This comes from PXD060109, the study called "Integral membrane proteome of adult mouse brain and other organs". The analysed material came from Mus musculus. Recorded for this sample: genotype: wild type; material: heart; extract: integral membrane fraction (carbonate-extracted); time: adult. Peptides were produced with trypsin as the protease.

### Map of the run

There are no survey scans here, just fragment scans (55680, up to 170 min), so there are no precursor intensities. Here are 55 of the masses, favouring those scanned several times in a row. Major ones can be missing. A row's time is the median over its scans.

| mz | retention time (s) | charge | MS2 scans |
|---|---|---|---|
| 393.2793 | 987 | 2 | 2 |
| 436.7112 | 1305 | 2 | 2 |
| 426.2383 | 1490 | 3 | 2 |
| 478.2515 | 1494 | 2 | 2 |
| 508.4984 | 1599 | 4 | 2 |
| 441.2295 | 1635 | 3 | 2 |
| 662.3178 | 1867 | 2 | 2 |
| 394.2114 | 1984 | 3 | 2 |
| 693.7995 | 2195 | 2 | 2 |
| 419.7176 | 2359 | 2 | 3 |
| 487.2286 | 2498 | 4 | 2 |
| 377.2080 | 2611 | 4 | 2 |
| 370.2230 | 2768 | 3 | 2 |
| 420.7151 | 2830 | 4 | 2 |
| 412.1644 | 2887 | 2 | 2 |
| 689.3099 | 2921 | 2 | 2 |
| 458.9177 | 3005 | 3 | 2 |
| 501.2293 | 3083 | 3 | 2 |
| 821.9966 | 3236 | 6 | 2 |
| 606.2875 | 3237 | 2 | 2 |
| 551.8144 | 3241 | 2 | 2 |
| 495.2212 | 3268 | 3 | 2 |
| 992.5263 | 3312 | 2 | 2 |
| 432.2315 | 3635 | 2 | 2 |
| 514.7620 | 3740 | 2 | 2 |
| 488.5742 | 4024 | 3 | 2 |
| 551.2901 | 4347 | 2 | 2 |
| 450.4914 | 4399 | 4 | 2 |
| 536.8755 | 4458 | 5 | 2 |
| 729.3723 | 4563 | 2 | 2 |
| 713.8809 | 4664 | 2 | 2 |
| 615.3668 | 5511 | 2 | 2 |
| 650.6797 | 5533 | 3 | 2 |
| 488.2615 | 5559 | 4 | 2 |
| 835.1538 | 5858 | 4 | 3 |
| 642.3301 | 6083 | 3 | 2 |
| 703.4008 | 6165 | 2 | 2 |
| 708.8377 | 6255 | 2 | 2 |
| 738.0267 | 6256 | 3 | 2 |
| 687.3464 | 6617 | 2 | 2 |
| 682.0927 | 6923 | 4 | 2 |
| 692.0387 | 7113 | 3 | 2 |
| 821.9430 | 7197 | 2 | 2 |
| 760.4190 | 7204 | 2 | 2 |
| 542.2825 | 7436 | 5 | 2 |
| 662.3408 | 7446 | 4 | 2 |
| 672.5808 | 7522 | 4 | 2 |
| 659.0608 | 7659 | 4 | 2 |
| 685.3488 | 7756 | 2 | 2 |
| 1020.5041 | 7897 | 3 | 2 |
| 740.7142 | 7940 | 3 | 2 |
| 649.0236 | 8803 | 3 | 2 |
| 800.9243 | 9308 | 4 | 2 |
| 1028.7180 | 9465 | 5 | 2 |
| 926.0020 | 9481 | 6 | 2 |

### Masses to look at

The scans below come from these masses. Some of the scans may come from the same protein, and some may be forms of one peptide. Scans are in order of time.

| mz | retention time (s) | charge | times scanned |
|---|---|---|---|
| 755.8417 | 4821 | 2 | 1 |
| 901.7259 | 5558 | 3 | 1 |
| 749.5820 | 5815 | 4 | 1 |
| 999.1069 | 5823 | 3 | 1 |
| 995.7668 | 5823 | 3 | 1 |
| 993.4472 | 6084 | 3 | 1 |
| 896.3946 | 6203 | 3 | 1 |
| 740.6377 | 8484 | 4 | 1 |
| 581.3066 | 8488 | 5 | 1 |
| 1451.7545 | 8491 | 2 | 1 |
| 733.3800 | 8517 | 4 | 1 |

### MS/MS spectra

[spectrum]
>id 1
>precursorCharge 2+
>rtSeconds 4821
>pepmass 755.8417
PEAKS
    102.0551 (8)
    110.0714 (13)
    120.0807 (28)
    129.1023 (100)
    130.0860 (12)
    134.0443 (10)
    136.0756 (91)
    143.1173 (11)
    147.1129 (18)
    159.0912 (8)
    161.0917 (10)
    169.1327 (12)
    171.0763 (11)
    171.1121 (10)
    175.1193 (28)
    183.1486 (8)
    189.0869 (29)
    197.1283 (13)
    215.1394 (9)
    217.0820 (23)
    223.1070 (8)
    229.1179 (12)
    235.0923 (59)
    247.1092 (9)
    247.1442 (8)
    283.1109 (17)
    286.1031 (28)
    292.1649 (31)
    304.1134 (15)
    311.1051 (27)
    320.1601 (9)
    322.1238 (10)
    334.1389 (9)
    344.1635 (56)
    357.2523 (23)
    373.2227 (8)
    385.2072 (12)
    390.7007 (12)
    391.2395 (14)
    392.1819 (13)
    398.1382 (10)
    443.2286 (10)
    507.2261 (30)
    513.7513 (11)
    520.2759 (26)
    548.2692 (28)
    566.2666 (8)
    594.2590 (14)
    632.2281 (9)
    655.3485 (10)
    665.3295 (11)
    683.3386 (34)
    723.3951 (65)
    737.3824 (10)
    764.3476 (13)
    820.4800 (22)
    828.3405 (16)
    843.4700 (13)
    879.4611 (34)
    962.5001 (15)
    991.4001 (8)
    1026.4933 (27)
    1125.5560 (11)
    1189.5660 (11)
Fragment matches: 134.0443 = y1+ +D; 235.0923 = y2+ +T; 322.1238 = y3+ +S; 632.2281 = y5+ +M(ox)Y; 828.3405 = y7+ +PV; 991.4001 = y8+ +Y; 292.1649 = b2+ +YK; 520.2759 = b4+ +VE; 683.3386 = b5+ +Y; 390.7007 = b6++ +P; 879.4611 = b7+ +V; 1026.4933 = b8+ +M(ox); 513.7513 = b8++; 1189.5660 = b9+ +Y; 217.0820 = y2-H2O+; 304.1134 = y3-H2O+; 764.3476 = y7-CH4SO+; 373.2227 = b3-H2O+; 665.3295 = b5-H2O+; 962.5001 = b8-CH4SO+; 1125.5560 = b9-CH4SO+; 655.3485 = a5+; 344.1635 = int. PVM(ox); 392.1819 = int. VEY; 398.1382 = int. M(ox)YS; 507.2261 = int. YPVM(ox); 594.2590 = int. PVM(ox)YS; 102.0551 = immonium E; 136.0756 = immonium Y
First choice: YKVEYPVM(ox)YSTD (confident)

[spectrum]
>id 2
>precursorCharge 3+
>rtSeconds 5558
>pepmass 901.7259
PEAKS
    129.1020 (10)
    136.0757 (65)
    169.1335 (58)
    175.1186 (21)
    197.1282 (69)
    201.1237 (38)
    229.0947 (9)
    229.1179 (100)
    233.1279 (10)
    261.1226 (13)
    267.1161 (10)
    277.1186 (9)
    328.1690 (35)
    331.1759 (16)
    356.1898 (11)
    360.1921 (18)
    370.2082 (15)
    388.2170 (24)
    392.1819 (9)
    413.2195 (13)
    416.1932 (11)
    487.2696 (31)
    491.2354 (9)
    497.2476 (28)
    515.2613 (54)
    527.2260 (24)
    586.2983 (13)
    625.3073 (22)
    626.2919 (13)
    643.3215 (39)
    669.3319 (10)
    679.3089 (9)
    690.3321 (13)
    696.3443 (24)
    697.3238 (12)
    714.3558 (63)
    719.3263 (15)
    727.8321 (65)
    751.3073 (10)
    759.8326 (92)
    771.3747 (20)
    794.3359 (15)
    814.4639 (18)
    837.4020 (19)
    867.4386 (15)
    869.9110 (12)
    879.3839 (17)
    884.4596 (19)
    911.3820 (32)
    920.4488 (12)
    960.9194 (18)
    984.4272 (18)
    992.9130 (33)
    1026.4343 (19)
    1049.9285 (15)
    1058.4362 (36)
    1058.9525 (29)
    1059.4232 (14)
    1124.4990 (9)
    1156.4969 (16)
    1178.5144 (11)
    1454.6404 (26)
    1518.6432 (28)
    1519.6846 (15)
Fragment matches: 175.1186 = y1+ +R; 690.3321 = y5+; 837.4020 = y6+ +F; 984.4272 = y7+ +M(ox); 1178.5144 = y9+ +GH; 1518.6432 = y12+ +PEN; 759.8326 = y12++; 911.3820 = y15++ +STD; 992.9130 = y16++ +Y; 1058.4362 = y17++ +M; 1156.4969 = y19++ +PV; 229.1179 = b2+ +VE; 392.1819 = b3+ +Y; 727.8321 = y12-CH4SO++; 751.3073 = y12-NH3++; 879.3839 = y15-CH4SO++; 960.9194 = y16-CH4SO++; 1026.4343 = y17-CH4SO++; 1049.9285 = y17-NH3++; 1124.4990 = y19-CH4SO++; 201.1237 = a2+; 328.1690 = int. PVM; 360.1921 = int. YPV; 679.3089 = int. PVMYST; 136.0757 = immonium Y
First choice: VEYPVMYSTDPENGHM(ox)FNC(cam)IQR (confident)

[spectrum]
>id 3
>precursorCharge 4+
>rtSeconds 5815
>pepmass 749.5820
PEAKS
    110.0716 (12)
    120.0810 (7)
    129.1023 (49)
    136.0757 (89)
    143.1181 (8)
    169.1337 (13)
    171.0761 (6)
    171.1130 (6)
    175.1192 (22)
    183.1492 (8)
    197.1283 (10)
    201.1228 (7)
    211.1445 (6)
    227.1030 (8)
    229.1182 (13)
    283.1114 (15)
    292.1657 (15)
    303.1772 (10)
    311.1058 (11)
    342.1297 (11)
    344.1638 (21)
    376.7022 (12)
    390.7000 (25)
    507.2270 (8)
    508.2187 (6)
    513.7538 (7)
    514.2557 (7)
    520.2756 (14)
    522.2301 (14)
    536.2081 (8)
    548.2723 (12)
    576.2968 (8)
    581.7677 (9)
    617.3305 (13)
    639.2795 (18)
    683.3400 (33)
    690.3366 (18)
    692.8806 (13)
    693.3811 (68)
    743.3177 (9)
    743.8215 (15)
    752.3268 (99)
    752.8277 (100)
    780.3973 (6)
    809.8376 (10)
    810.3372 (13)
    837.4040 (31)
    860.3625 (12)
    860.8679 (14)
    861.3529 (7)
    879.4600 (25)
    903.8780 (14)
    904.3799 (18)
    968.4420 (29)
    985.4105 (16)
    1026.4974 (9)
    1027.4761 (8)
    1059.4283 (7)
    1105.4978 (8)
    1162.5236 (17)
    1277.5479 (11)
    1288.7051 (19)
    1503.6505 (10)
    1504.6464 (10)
Against scan 2, the neutral mass is about 292.14 Da heavier. Recurring here: that scan's y1+, y5+ and y6+.
Fragment matches: 175.1192 = y1+ +R; 303.1772 = y2+ +Q; 576.2968 = y4+ +C(cam)I; 690.3366 = y5+ +N; 837.4040 = y6+ +F; 968.4420 = y7+ +M; 1105.4978 = y8+ +H; 1162.5236 = y9+ +G; 581.7677 = y9++; 1277.5479 = y10+ +N(deam); 639.2795 = y10++; 1503.6505 = y12+ +PE; 752.3268 = y12++; 809.8376 = y13++ +D; 860.3625 = y14++ +T; 903.8780 = y15++ +S; 985.4105 = y16++ +Y; 292.1657 = b2+ +YK; 520.2756 = b4+ +VE; 683.3400 = b5+ +Y; 780.3973 = b6+ +P; 390.7000 = b6++; 879.4600 = b7+ +V; 1026.4974 = b8+ +M(ox); 513.7538 = b8++; 743.3177 = y12-H2O++; 743.8215 = y12-NH3++; 169.1337 = int. PV-CO; 197.1283 = int. PV; 201.1228 = int. VE-CO; 227.1030 = int. PE; 229.1182 = int. VE; 283.1114 = int. M(ox)Y-CO; 311.1058 = int. M(ox)Y; 342.1297 = int. DPE; 344.1638 = int. PVM(ox); 507.2270 = int. YPVM(ox); 536.2081 = int. PEN(deam)GH; 110.0716 = immonium H; 120.0810 = immonium F; 136.0757 = immonium Y; 514.2557 = b8++ isotope; 752.8277 = y12++ isotope; 810.3372 = y13++ isotope; 860.8679 = y14++ isotope; 904.3799 = y15++ isotope; 1504.6464 = y12+ isotope
First choice: YKVEYPVM(ox)YSTDPEN(deam)GHMFNC(cam)IQR (confident)

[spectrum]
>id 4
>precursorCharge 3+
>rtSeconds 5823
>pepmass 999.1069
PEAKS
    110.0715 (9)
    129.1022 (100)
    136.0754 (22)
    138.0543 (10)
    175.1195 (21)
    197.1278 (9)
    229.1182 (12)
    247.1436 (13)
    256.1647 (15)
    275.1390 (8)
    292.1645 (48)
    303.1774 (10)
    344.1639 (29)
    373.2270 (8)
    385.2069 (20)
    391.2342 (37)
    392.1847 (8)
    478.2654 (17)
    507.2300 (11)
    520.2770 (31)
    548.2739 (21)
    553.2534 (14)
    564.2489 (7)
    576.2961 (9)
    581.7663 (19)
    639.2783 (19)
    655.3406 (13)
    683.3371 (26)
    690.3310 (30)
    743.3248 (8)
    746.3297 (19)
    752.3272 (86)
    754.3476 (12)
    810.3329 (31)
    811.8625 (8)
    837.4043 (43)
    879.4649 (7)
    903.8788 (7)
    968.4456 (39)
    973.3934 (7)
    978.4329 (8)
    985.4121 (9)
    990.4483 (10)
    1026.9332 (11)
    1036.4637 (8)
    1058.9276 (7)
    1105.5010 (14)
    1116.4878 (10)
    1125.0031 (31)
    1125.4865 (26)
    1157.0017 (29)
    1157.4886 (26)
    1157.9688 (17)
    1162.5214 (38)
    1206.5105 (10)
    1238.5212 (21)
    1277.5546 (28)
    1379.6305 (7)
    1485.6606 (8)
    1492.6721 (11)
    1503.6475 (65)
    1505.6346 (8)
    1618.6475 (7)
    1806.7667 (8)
Same neutral mass as scan 3, in a different charge state and at about the same time. The peaks in common include scan 3's y9+, y9++, y10+, y10++, y12+, y12++, y15++ and y16++.
Fragment matches: 175.1195 = y1+ +R; 303.1774 = y2+ +Q; 576.2961 = y4+ +C(cam)I; 690.3310 = y5+ +N; 837.4043 = y6+ +F; 968.4456 = y7+ +M; 1105.5010 = y8+ +H; 553.2534 = y8++; 1162.5214 = y9+ +G; 581.7663 = y9++; 1277.5546 = y10+ +N(deam); 639.2783 = y10++; 1503.6475 = y12+ +PE; 752.3272 = y12++; 1806.7667 = y15+ +STD; 903.8788 = y15++; 985.4121 = y16++ +Y; 1058.9276 = y17++ +M(ox); 1157.0017 = y19++ +PV; 1238.5212 = y20++ +Y; 292.1645 = b2+ +YK; 391.2342 = b3+ +V; 520.2770 = b4+ +E; 683.3371 = b5+ +Y; 879.4649 = b7+ +PV; 1492.6721 = b12+; 743.3248 = y12-H2O++; 1026.9332 = y17-CH4SO++; 275.1390 = b2-NH3+; 373.2270 = b3-H2O+; 655.3406 = a5+; 197.1278 = int. PV; 229.1182 = int. VE; 344.1639 = int. PVM(ox); 392.1847 = int. VEY; 507.2300 = int. YPVM(ox); 110.0715 = immonium H; 136.0754 = immonium Y
First choice: YKVEYPVM(ox)YSTDPEN(deam)GHMFNC(cam)IQR (confident)

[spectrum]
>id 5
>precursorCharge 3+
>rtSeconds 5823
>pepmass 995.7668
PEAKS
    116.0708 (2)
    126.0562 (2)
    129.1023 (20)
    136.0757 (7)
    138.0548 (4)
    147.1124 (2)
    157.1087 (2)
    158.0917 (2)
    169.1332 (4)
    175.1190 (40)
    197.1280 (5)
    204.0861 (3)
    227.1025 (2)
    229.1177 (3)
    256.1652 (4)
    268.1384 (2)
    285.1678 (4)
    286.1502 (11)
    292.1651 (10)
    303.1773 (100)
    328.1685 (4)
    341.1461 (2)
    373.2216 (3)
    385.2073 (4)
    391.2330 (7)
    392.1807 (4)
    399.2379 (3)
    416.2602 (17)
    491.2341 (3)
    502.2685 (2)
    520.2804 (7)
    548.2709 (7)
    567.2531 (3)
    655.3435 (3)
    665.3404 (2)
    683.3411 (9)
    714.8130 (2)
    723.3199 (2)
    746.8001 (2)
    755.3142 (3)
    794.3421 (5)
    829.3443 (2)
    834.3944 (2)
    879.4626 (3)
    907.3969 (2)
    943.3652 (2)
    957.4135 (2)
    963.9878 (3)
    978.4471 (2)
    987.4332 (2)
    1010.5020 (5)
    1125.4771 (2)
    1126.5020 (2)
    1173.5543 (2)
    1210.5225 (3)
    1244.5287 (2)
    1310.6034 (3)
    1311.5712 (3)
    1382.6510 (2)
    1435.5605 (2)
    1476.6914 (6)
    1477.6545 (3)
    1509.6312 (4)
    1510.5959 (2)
Against scan 4, the neutral mass is about 10.02 Da lighter. Shared peaks include scan 4's b2+, b3+, b4+, b5+, b7+, y1+ and y2+.
Fragment matches: 175.1190 = y1+ +R; 303.1773 = y2+ +Q; 416.2602 = y3+ +I; 567.2531 = y4+ +C(triox); 341.1461 = y5++ +N; 1509.6312 = y12+; 755.3142 = y12++; 292.1651 = b2+ +YK; 391.2330 = b3+ +V; 520.2804 = b4+ +E; 683.3411 = b5+ +Y; 879.4626 = b7+ +PV; 1010.5020 = b8+ +M; 1173.5543 = b9+ +Y; 1476.6914 = b12+ +STD; 157.1087 = y1-H2O+; 158.0917 = y1-NH3+; 285.1678 = y2-H2O+; 286.1502 = y2-NH3+; 399.2379 = y3-NH3+; 723.3199 = y12-CH4SO++; 746.8001 = y12-NH3++; 373.2216 = b3-H2O+; 502.2685 = b4-H2O+; 665.3404 = b5-H2O+; 655.3435 = a5+; 169.1332 = int. PV-CO; 197.1280 = int. PV; 227.1025 = int. PE; 229.1177 = int. VE; 328.1685 = int. PVM; 392.1807 = int. VEY; 491.2341 = int. YPVM; 136.0757 = immonium Y
First choice: YKVEYPVMYSTDPENGHM(ox)FNC(triox)IQR (likely)

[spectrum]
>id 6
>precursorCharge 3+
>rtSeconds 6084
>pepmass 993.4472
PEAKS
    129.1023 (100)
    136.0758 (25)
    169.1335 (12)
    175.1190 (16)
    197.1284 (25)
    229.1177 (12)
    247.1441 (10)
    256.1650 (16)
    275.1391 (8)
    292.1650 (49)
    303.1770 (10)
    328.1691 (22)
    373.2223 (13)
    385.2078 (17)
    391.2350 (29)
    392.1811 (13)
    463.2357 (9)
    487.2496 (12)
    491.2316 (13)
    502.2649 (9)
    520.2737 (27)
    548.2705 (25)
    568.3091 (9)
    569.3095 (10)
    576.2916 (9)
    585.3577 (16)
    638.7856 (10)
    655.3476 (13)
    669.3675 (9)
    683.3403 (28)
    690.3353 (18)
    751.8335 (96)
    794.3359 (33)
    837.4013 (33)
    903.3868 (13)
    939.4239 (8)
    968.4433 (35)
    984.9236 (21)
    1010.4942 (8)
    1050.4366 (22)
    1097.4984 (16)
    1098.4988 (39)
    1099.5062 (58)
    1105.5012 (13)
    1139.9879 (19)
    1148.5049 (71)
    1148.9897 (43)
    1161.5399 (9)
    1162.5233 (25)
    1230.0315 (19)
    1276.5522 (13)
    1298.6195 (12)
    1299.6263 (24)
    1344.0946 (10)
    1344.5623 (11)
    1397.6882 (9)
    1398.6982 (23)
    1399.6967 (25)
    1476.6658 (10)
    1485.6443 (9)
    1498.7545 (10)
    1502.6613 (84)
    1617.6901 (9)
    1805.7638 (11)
Relative to scan 4, the neutral mass is about 16.98 Da lighter. Recurring here: scan 4's y1+, y2+, y4+, y5+, y6+, y7+, y8+ and y9+. Shifted by that mass, divided by the ion's charge: that scan's y17++ to 1050.4366, y19++ to 1148.5049, y20++ to 1230.0315.
Fragment matches: 175.1190 = y1+ +R; 303.1770 = y2+ +Q; 576.2916 = y4+ +C(cam)I; 690.3353 = y5+ +N; 837.4013 = y6+ +F; 968.4433 = y7+ +M; 1105.5012 = y8+ +H; 1162.5233 = y9+ +G; 1276.5522 = y10+ +N; 638.7856 = y10++; 1502.6613 = y12+ +PE; 751.8335 = y12++; 1617.6901 = y13+ +D; 1805.7638 = y15+ +ST; 903.3868 = y15++; 984.9236 = y16++ +Y; 1050.4366 = y17++ +M; 1148.5049 = y19++ +PV; 1230.0315 = y20++ +Y; 1344.0946 = y22++ +VE; 292.1650 = b2+ +YK; 391.2350 = b3+ +V; 520.2737 = b4+ +E; 683.3403 = b5+ +Y; 1010.4942 = b8+ +PVM; 1476.6658 = b12+; 1485.6443 = y12-NH3+; 1139.9879 = y19-NH3++; 275.1391 = b2-NH3+; 373.2223 = b3-H2O+; 502.2649 = b4-H2O+; 655.3476 = a5+; 169.1335 = int. PV-CO; 197.1284 = int. PV; 229.1177 = int. VE; 328.1691 = int. PVM; 392.1811 = int. VEY; 491.2316 = int. YPVM; 136.0758 = immonium Y
First choice: YKVEYPVMYSTDPENGHMFNC(cam)IQR (confident)

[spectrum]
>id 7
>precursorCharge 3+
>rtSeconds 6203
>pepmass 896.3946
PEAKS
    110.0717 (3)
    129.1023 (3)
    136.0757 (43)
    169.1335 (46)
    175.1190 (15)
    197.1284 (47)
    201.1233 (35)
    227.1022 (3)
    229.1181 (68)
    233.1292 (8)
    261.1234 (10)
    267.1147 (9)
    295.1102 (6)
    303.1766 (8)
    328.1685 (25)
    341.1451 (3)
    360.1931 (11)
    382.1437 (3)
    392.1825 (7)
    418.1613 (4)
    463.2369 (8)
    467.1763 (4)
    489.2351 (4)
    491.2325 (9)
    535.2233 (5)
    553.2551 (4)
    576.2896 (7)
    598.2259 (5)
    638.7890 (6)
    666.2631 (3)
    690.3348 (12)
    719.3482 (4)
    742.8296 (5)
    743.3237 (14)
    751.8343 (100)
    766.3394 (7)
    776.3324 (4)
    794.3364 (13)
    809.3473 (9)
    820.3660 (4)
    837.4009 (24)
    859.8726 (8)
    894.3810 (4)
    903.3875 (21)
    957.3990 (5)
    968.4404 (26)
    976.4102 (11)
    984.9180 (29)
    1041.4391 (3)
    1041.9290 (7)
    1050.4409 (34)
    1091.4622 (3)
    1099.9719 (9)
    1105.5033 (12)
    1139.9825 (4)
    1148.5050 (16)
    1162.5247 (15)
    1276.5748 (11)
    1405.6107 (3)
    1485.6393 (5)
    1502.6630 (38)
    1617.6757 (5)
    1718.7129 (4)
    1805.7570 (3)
Relative to scan 2, this peptide measures about 15.99 Da lighter. Shared peaks include scan 2's b2+, b3+, y1+, y5+ and y6+. Shifted by that mass, divided by the ion's charge: scan 2's y7+ to 968.4404, y9+ to 1162.5247, y12+ to 1502.6630, y12++ to 751.8343, y15++ to 903.3875.
Fragment matches: 175.1190 = y1+ +R; 303.1766 = y2+ +Q; 576.2896 = y4+ +C(cam)I; 690.3348 = y5+ +N; 837.4009 = y6+ +F; 968.4404 = y7+ +M; 1105.5033 = y8+ +H; 553.2551 = y8++; 1162.5247 = y9+ +G; 1276.5748 = y10+ +N; 638.7890 = y10++; 1405.6107 = y11+ +E; 1502.6630 = y12+ +P; 751.8343 = y12++; 1617.6757 = y13+ +D; 809.3473 = y13++; 859.8726 = y14++ +T; 1805.7570 = y15+ +S; 903.3875 = y15++; 984.9180 = y16++ +Y; 1050.4409 = y17++ +M; 1099.9719 = y18++ +V; 1148.5050 = y19++ +P; 229.1181 = b2+ +VE; 392.1825 = b3+ +Y; 489.2351 = b4+ +P; 719.3482 = b6+ +VM; 1485.6393 = y12-NH3+; 742.8296 = y12-H2O++; 743.3237 = y12-NH3++; 894.3810 = y15-H2O++; 976.4102 = y16-NH3++; 1041.4391 = y17-H2O++; 1041.9290 = y17-NH3++; 1091.4622 = y18-NH3++; 1139.9825 = y19-NH3++; 201.1233 = a2+; 169.1335 = int. PV-CO; 197.1284 = int. PV; 227.1022 = int. PE; 233.1292 = int. YP-CO; 261.1234 = int. YP; 267.1147 = int. MY-CO; 295.1102 = int. MY; 328.1685 = int. PVM; 341.1451 = int. PEN; 360.1931 = int. YPV; 382.1437 = int. MYS; 467.1763 = int. YSTD; 491.2325 = int. YPVM; 535.2233 = int. PENGH; 666.2631 = int. PENGHM; 110.0717 = immonium H; 136.0757 = immonium Y
First choice: VEYPVMYSTDPENGHMFNC(cam)IQR (confident)

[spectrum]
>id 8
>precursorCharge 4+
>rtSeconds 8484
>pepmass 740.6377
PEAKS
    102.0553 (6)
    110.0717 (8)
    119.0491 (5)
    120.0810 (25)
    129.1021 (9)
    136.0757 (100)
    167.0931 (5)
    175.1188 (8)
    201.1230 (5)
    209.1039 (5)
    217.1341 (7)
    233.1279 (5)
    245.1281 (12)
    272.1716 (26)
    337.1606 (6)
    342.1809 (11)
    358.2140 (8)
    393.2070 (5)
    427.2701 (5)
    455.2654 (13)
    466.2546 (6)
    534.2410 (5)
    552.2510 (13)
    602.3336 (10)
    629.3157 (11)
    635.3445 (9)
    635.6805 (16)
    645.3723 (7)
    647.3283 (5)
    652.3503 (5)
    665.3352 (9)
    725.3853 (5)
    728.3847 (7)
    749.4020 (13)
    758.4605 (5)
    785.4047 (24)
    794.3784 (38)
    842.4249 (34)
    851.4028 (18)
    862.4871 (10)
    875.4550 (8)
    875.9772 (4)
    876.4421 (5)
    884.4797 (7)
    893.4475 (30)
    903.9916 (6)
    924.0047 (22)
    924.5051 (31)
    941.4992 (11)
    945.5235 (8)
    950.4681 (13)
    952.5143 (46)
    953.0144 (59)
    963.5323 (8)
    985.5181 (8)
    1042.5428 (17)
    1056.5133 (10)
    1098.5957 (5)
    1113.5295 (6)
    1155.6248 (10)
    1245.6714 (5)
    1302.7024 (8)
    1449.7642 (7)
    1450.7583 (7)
Fragment matches: 175.1188 = y1+ +R; 272.1716 = y2+ +P; 466.2546 = y3+ +H(cam); 629.3157 = y4+ +Y; 728.3847 = y5+ +V; 785.4047 = y6+ +G; 393.2070 = y6++; 842.4249 = y7+ +G; 941.4992 = y8+ +V; 1042.5428 = y9+ +T; 1155.6248 = y10+ +L; 1302.7024 = y11+ +F; 1449.7642 = y12+ +F; 725.3853 = y12++; 903.9916 = y15++ +PFL; 952.5143 = y16++ +P; 635.3445 = y16+++; 209.1039 = b2+ +AH; 337.1606 = b3+ +Q; 552.2510 = b5+ +NT; 665.3352 = b6+ +L; 794.3784 = b7+ +E; 893.4475 = b8+ +V; 1056.5133 = b9+ +Y; 534.2410 = b5-H2O+; 647.3283 = b6-H2O+; 201.1230 = int. TV; 217.1341 = int. PF-CO; 245.1281 = int. PF; 342.1809 = int. PPF; 358.2140 = int. PFL; 455.2654 = int. PPFL; 602.3336 = int. PPFLF; 652.3503 = int. PFLFF; 749.4020 = int. PPFLFF; 102.0553 = immonium E; 110.0717 = immonium H; 120.0810 = immonium F; 136.0757 = immonium Y; 635.6805 = y16+++ isotope; 953.0144 = y16++ isotope; 1450.7583 = y12+ isotope
First choice: AHQNTLEVYPPFLFFLTVGGVYH(cam)PR (probable)

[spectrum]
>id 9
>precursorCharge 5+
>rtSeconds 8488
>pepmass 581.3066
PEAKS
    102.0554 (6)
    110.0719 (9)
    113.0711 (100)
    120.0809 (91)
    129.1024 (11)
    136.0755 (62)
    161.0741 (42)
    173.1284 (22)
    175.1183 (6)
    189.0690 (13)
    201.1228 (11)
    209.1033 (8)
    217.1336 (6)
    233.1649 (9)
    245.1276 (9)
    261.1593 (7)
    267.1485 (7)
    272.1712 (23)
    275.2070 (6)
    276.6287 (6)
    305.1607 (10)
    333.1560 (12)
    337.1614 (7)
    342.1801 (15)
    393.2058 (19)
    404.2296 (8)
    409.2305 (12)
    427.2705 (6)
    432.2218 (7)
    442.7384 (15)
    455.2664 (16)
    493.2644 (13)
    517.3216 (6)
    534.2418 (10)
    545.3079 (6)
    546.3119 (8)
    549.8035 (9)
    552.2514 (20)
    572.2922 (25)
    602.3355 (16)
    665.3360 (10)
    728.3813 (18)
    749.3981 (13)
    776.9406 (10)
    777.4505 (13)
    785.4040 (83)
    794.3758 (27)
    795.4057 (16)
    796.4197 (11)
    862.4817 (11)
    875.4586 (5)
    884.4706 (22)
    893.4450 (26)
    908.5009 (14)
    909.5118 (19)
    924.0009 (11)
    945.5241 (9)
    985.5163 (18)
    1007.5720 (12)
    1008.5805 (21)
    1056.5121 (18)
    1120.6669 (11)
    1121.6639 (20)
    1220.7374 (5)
Compared with scan 8, this peptide measures about 57.03 Da lighter. The peaks in common include that scan's b3+, b5+, b6+, b7+, b8+, b9+, y1+ and y2+. Moved by the same mass: scan 8's y3+ to 409.2305, y4+ to 572.2922, y6+ to 728.3813, y7+ to 785.4040, y8+ to 884.4706.
Fragment matches: 175.1183 = y1+ +R; 272.1712 = y2+ +P; 409.2305 = y3+ +H; 572.2922 = y4+ +Y; 728.3813 = y6+ +GV; 785.4040 = y7+ +G; 393.2058 = y7++; 884.4706 = y8+ +V; 442.7384 = y8++; 985.5163 = y9+ +T; 493.2644 = y9++; 549.8035 = y10++ +L; 924.0009 = y16++; 209.1033 = b2+ +AH; 337.1614 = b3+ +Q; 552.2514 = b5+ +NT; 276.6287 = b5++; 665.3360 = b6+ +L; 794.3758 = b7+ +E; 893.4450 = b8+ +V; 1056.5121 = b9+ +Y; 534.2418 = b5-H2O+; 173.1284 = int. TV-CO; 201.1228 = int. TV; 217.1336 = int. PF-CO; 233.1649 = int. FL-CO; 245.1276 = int. PF; 261.1593 = int. FL; 342.1801 = int. PPF; 455.2664 = int. PPFL; 602.3355 = int. PPFLF; 749.3981 = int. PPFLFF; 102.0554 = immonium E; 110.0719 = immonium H; 120.0809 = immonium F; 136.0755 = immonium Y
First choice: AHQNTLEVYPPFLFFLTVGGVYHPR (confident)

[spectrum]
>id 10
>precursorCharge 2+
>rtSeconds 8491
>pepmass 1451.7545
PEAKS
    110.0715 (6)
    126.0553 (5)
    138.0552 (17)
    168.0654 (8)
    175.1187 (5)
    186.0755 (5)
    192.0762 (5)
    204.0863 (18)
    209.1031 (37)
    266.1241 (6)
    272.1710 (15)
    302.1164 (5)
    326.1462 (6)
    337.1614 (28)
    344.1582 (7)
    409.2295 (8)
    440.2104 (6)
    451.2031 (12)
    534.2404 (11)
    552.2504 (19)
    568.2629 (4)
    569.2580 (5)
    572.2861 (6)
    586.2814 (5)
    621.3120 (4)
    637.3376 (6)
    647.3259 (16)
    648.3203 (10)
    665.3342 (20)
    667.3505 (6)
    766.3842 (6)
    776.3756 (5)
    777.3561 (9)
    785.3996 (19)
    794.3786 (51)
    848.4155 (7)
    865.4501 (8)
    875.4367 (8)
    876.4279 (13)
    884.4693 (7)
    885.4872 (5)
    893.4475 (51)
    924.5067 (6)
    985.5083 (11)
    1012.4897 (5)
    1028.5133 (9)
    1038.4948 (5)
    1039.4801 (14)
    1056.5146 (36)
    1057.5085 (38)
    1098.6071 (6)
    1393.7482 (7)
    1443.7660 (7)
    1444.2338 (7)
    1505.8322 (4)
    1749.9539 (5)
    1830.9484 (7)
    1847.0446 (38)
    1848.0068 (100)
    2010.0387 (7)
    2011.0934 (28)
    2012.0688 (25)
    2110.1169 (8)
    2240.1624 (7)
The same neutral mass as scan 9, in a different charge state and at about the same time. Shared peaks include scan 9's b9+, y1+, y2+, y3+, y4+, y7+, y8+ and y9+.
Fragment matches: 175.1187 = y1+ +R; 272.1710 = y2+ +P; 409.2295 = y3+ +H; 572.2861 = y4+ +Y; 785.3996 = y7+ +GGV; 884.4693 = y8+ +V; 985.5083 = y9+ +T; 1098.6071 = y10+ +L; 1505.8322 = y13+ +LFF; 1749.9539 = y15+ +PF; 2010.0387 = y17+ +YP; 209.1031 = b2+ +AH; 337.1614 = b3+ +Q; 451.2031 = b4+ +N; 552.2504 = b5+ +T; 665.3342 = b6+ +L; 794.3786 = b7+ +E; 893.4475 = b8+ +V; 1056.5146 = b9+ +Y; 534.2404 = b5-H2O+; 647.3259 = b6-H2O+; 776.3756 = b7-H2O+; 777.3561 = b7-NH3+; 875.4367 = b8-H2O+; 876.4279 = b8-NH3+; 1038.4948 = b9-H2O+; 1039.4801 = b9-NH3+; 637.3376 = a6+; 766.3842 = a7+; 865.4501 = a8+; 1028.5133 = a9+; 266.1241 = int. HQ; 326.1462 = int. QNT-H2O; 344.1582 = int. QNT; 110.0715 = immonium H; 1057.5085 = b9+ isotope
First choice: AHQNTLEVYPPFLFFLTVGGVYHPR (confident)

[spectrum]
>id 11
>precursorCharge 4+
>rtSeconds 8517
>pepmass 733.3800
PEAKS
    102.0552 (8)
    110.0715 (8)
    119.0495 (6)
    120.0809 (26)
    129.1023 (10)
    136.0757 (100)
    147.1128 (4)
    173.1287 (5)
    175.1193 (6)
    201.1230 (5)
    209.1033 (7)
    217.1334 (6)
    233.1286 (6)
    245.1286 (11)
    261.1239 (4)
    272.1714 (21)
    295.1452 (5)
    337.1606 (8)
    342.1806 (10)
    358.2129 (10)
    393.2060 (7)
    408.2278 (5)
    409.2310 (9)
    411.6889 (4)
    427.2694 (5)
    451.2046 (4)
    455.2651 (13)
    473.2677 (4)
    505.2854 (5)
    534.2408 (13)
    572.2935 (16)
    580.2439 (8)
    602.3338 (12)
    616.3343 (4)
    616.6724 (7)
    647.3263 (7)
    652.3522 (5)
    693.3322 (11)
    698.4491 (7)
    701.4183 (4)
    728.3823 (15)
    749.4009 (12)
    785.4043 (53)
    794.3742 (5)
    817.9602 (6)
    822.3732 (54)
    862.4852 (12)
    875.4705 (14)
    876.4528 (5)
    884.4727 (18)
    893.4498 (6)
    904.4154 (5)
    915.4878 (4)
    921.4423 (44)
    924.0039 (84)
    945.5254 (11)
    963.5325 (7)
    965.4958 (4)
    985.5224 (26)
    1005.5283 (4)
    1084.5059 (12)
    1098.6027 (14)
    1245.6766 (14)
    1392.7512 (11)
Against scan 9, the neutral mass is about 27.99 Da heavier. The peaks in common include scan 9's y3+, y4+, y6+, y7+, y7++, y8+, y9+ and y16++. Moved by the same mass: scan 9's b5+ to 580.2439, b6+ to 693.3322, b7+ to 822.3732, b8+ to 921.4423, b9+ to 1084.5059.
Fragment matches: 175.1193 = y1+ +R; 272.1714 = y2+ +P; 409.2310 = y3+ +H; 572.2935 = y4+ +Y; 728.3823 = y6+ +GV; 785.4043 = y7+ +G; 393.2060 = y7++; 884.4727 = y8+ +V; 985.5224 = y9+ +T; 1098.6027 = y10+ +L; 1245.6766 = y11+ +F; 1392.7512 = y12+ +F; 875.4705 = y15++ +PFL; 924.0039 = y16++ +P; 616.3343 = y16+++; 1005.5283 = y17++ +Y; 209.1033 = b2+ +AH; 337.1606 = b3+ +Q; 451.2046 = b4+ +N; 580.2439 = b5+ +T(fo); 693.3322 = b6+ +L; 822.3732 = b7+ +E; 411.6889 = b7++; 921.4423 = b8+ +V; 1084.5059 = b9+ +Y; 915.4878 = y16-NH3++; 904.4154 = b8-NH3+; 534.2408 = b9-NH3++; 794.3742 = a7+; 893.4498 = a8+; 173.1287 = int. TV-CO; 201.1230 = int. TV; 217.1334 = int. PF-CO; 233.1286 = int. YP-CO; 245.1286 = int. PF; 261.1239 = int. YP; 295.1452 = int. FF; 342.1806 = int. PPF; 358.2129 = int. PFL; 408.2278 = int. FLF; 455.2651 = int. PPFL; 602.3338 = int. PPFLF; 652.3522 = int. PFLFF; 749.4009 = int. PPFLFF; 102.0552 = immonium E; 110.0715 = immonium H; 120.0809 = immonium F; 136.0757 = immonium Y; 616.6724 = y16+++ isotope
First choice: AHQNT(fo)LEVYPPFLFFLTVGGVYHPR (probable)

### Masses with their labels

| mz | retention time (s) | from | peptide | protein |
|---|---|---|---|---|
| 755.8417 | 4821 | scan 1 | YKVEYPVM(ox)YSTD | Mgst3 |
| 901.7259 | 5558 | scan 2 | VEYPVMYSTDPENGHM(ox)FNC(cam)IQR | Mgst3 |
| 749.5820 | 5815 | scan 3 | YKVEYPVM(ox)YSTDPEN(deam)GHMFNC(cam)IQR | Mgst3 |
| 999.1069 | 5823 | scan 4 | YKVEYPVM(ox)YSTDPEN(deam)GHMFNC(cam)IQR | Mgst3 |
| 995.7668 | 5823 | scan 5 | YKVEYPVMYSTDPENGHM(ox)FNC(triox)IQR (uncertain) | Mgst3, if the peptide is right |
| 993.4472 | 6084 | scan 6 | YKVEYPVMYSTDPENGHMFNC(cam)IQR | Mgst3 |
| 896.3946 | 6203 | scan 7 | VEYPVMYSTDPENGHMFNC(cam)IQR | Mgst3 |
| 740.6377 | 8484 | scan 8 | AHQNTLEVYPPFLFFLTVGGVYH(cam)PR | Mgst3 |
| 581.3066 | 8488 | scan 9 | AHQNTLEVYPPFLFFLTVGGVYHPR | Mgst3 |
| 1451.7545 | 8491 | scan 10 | AHQNTLEVYPPFLFFLTVGGVYHPR | Mgst3 |
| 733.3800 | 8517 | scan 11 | AHQNT(fo)LEVYPPFLFFLTVGGVYHPR | Mgst3 |

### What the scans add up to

- Scans 1, 2, 3, 4, 6, 7, 8, 9, 10 and 11: 4 peptides of Glutathione S-transferase 3, mitochondrial (Mgst3, Q9CPU4). These scans cover residues 36-84 of its 153 residues. Scan 5 may belong here too.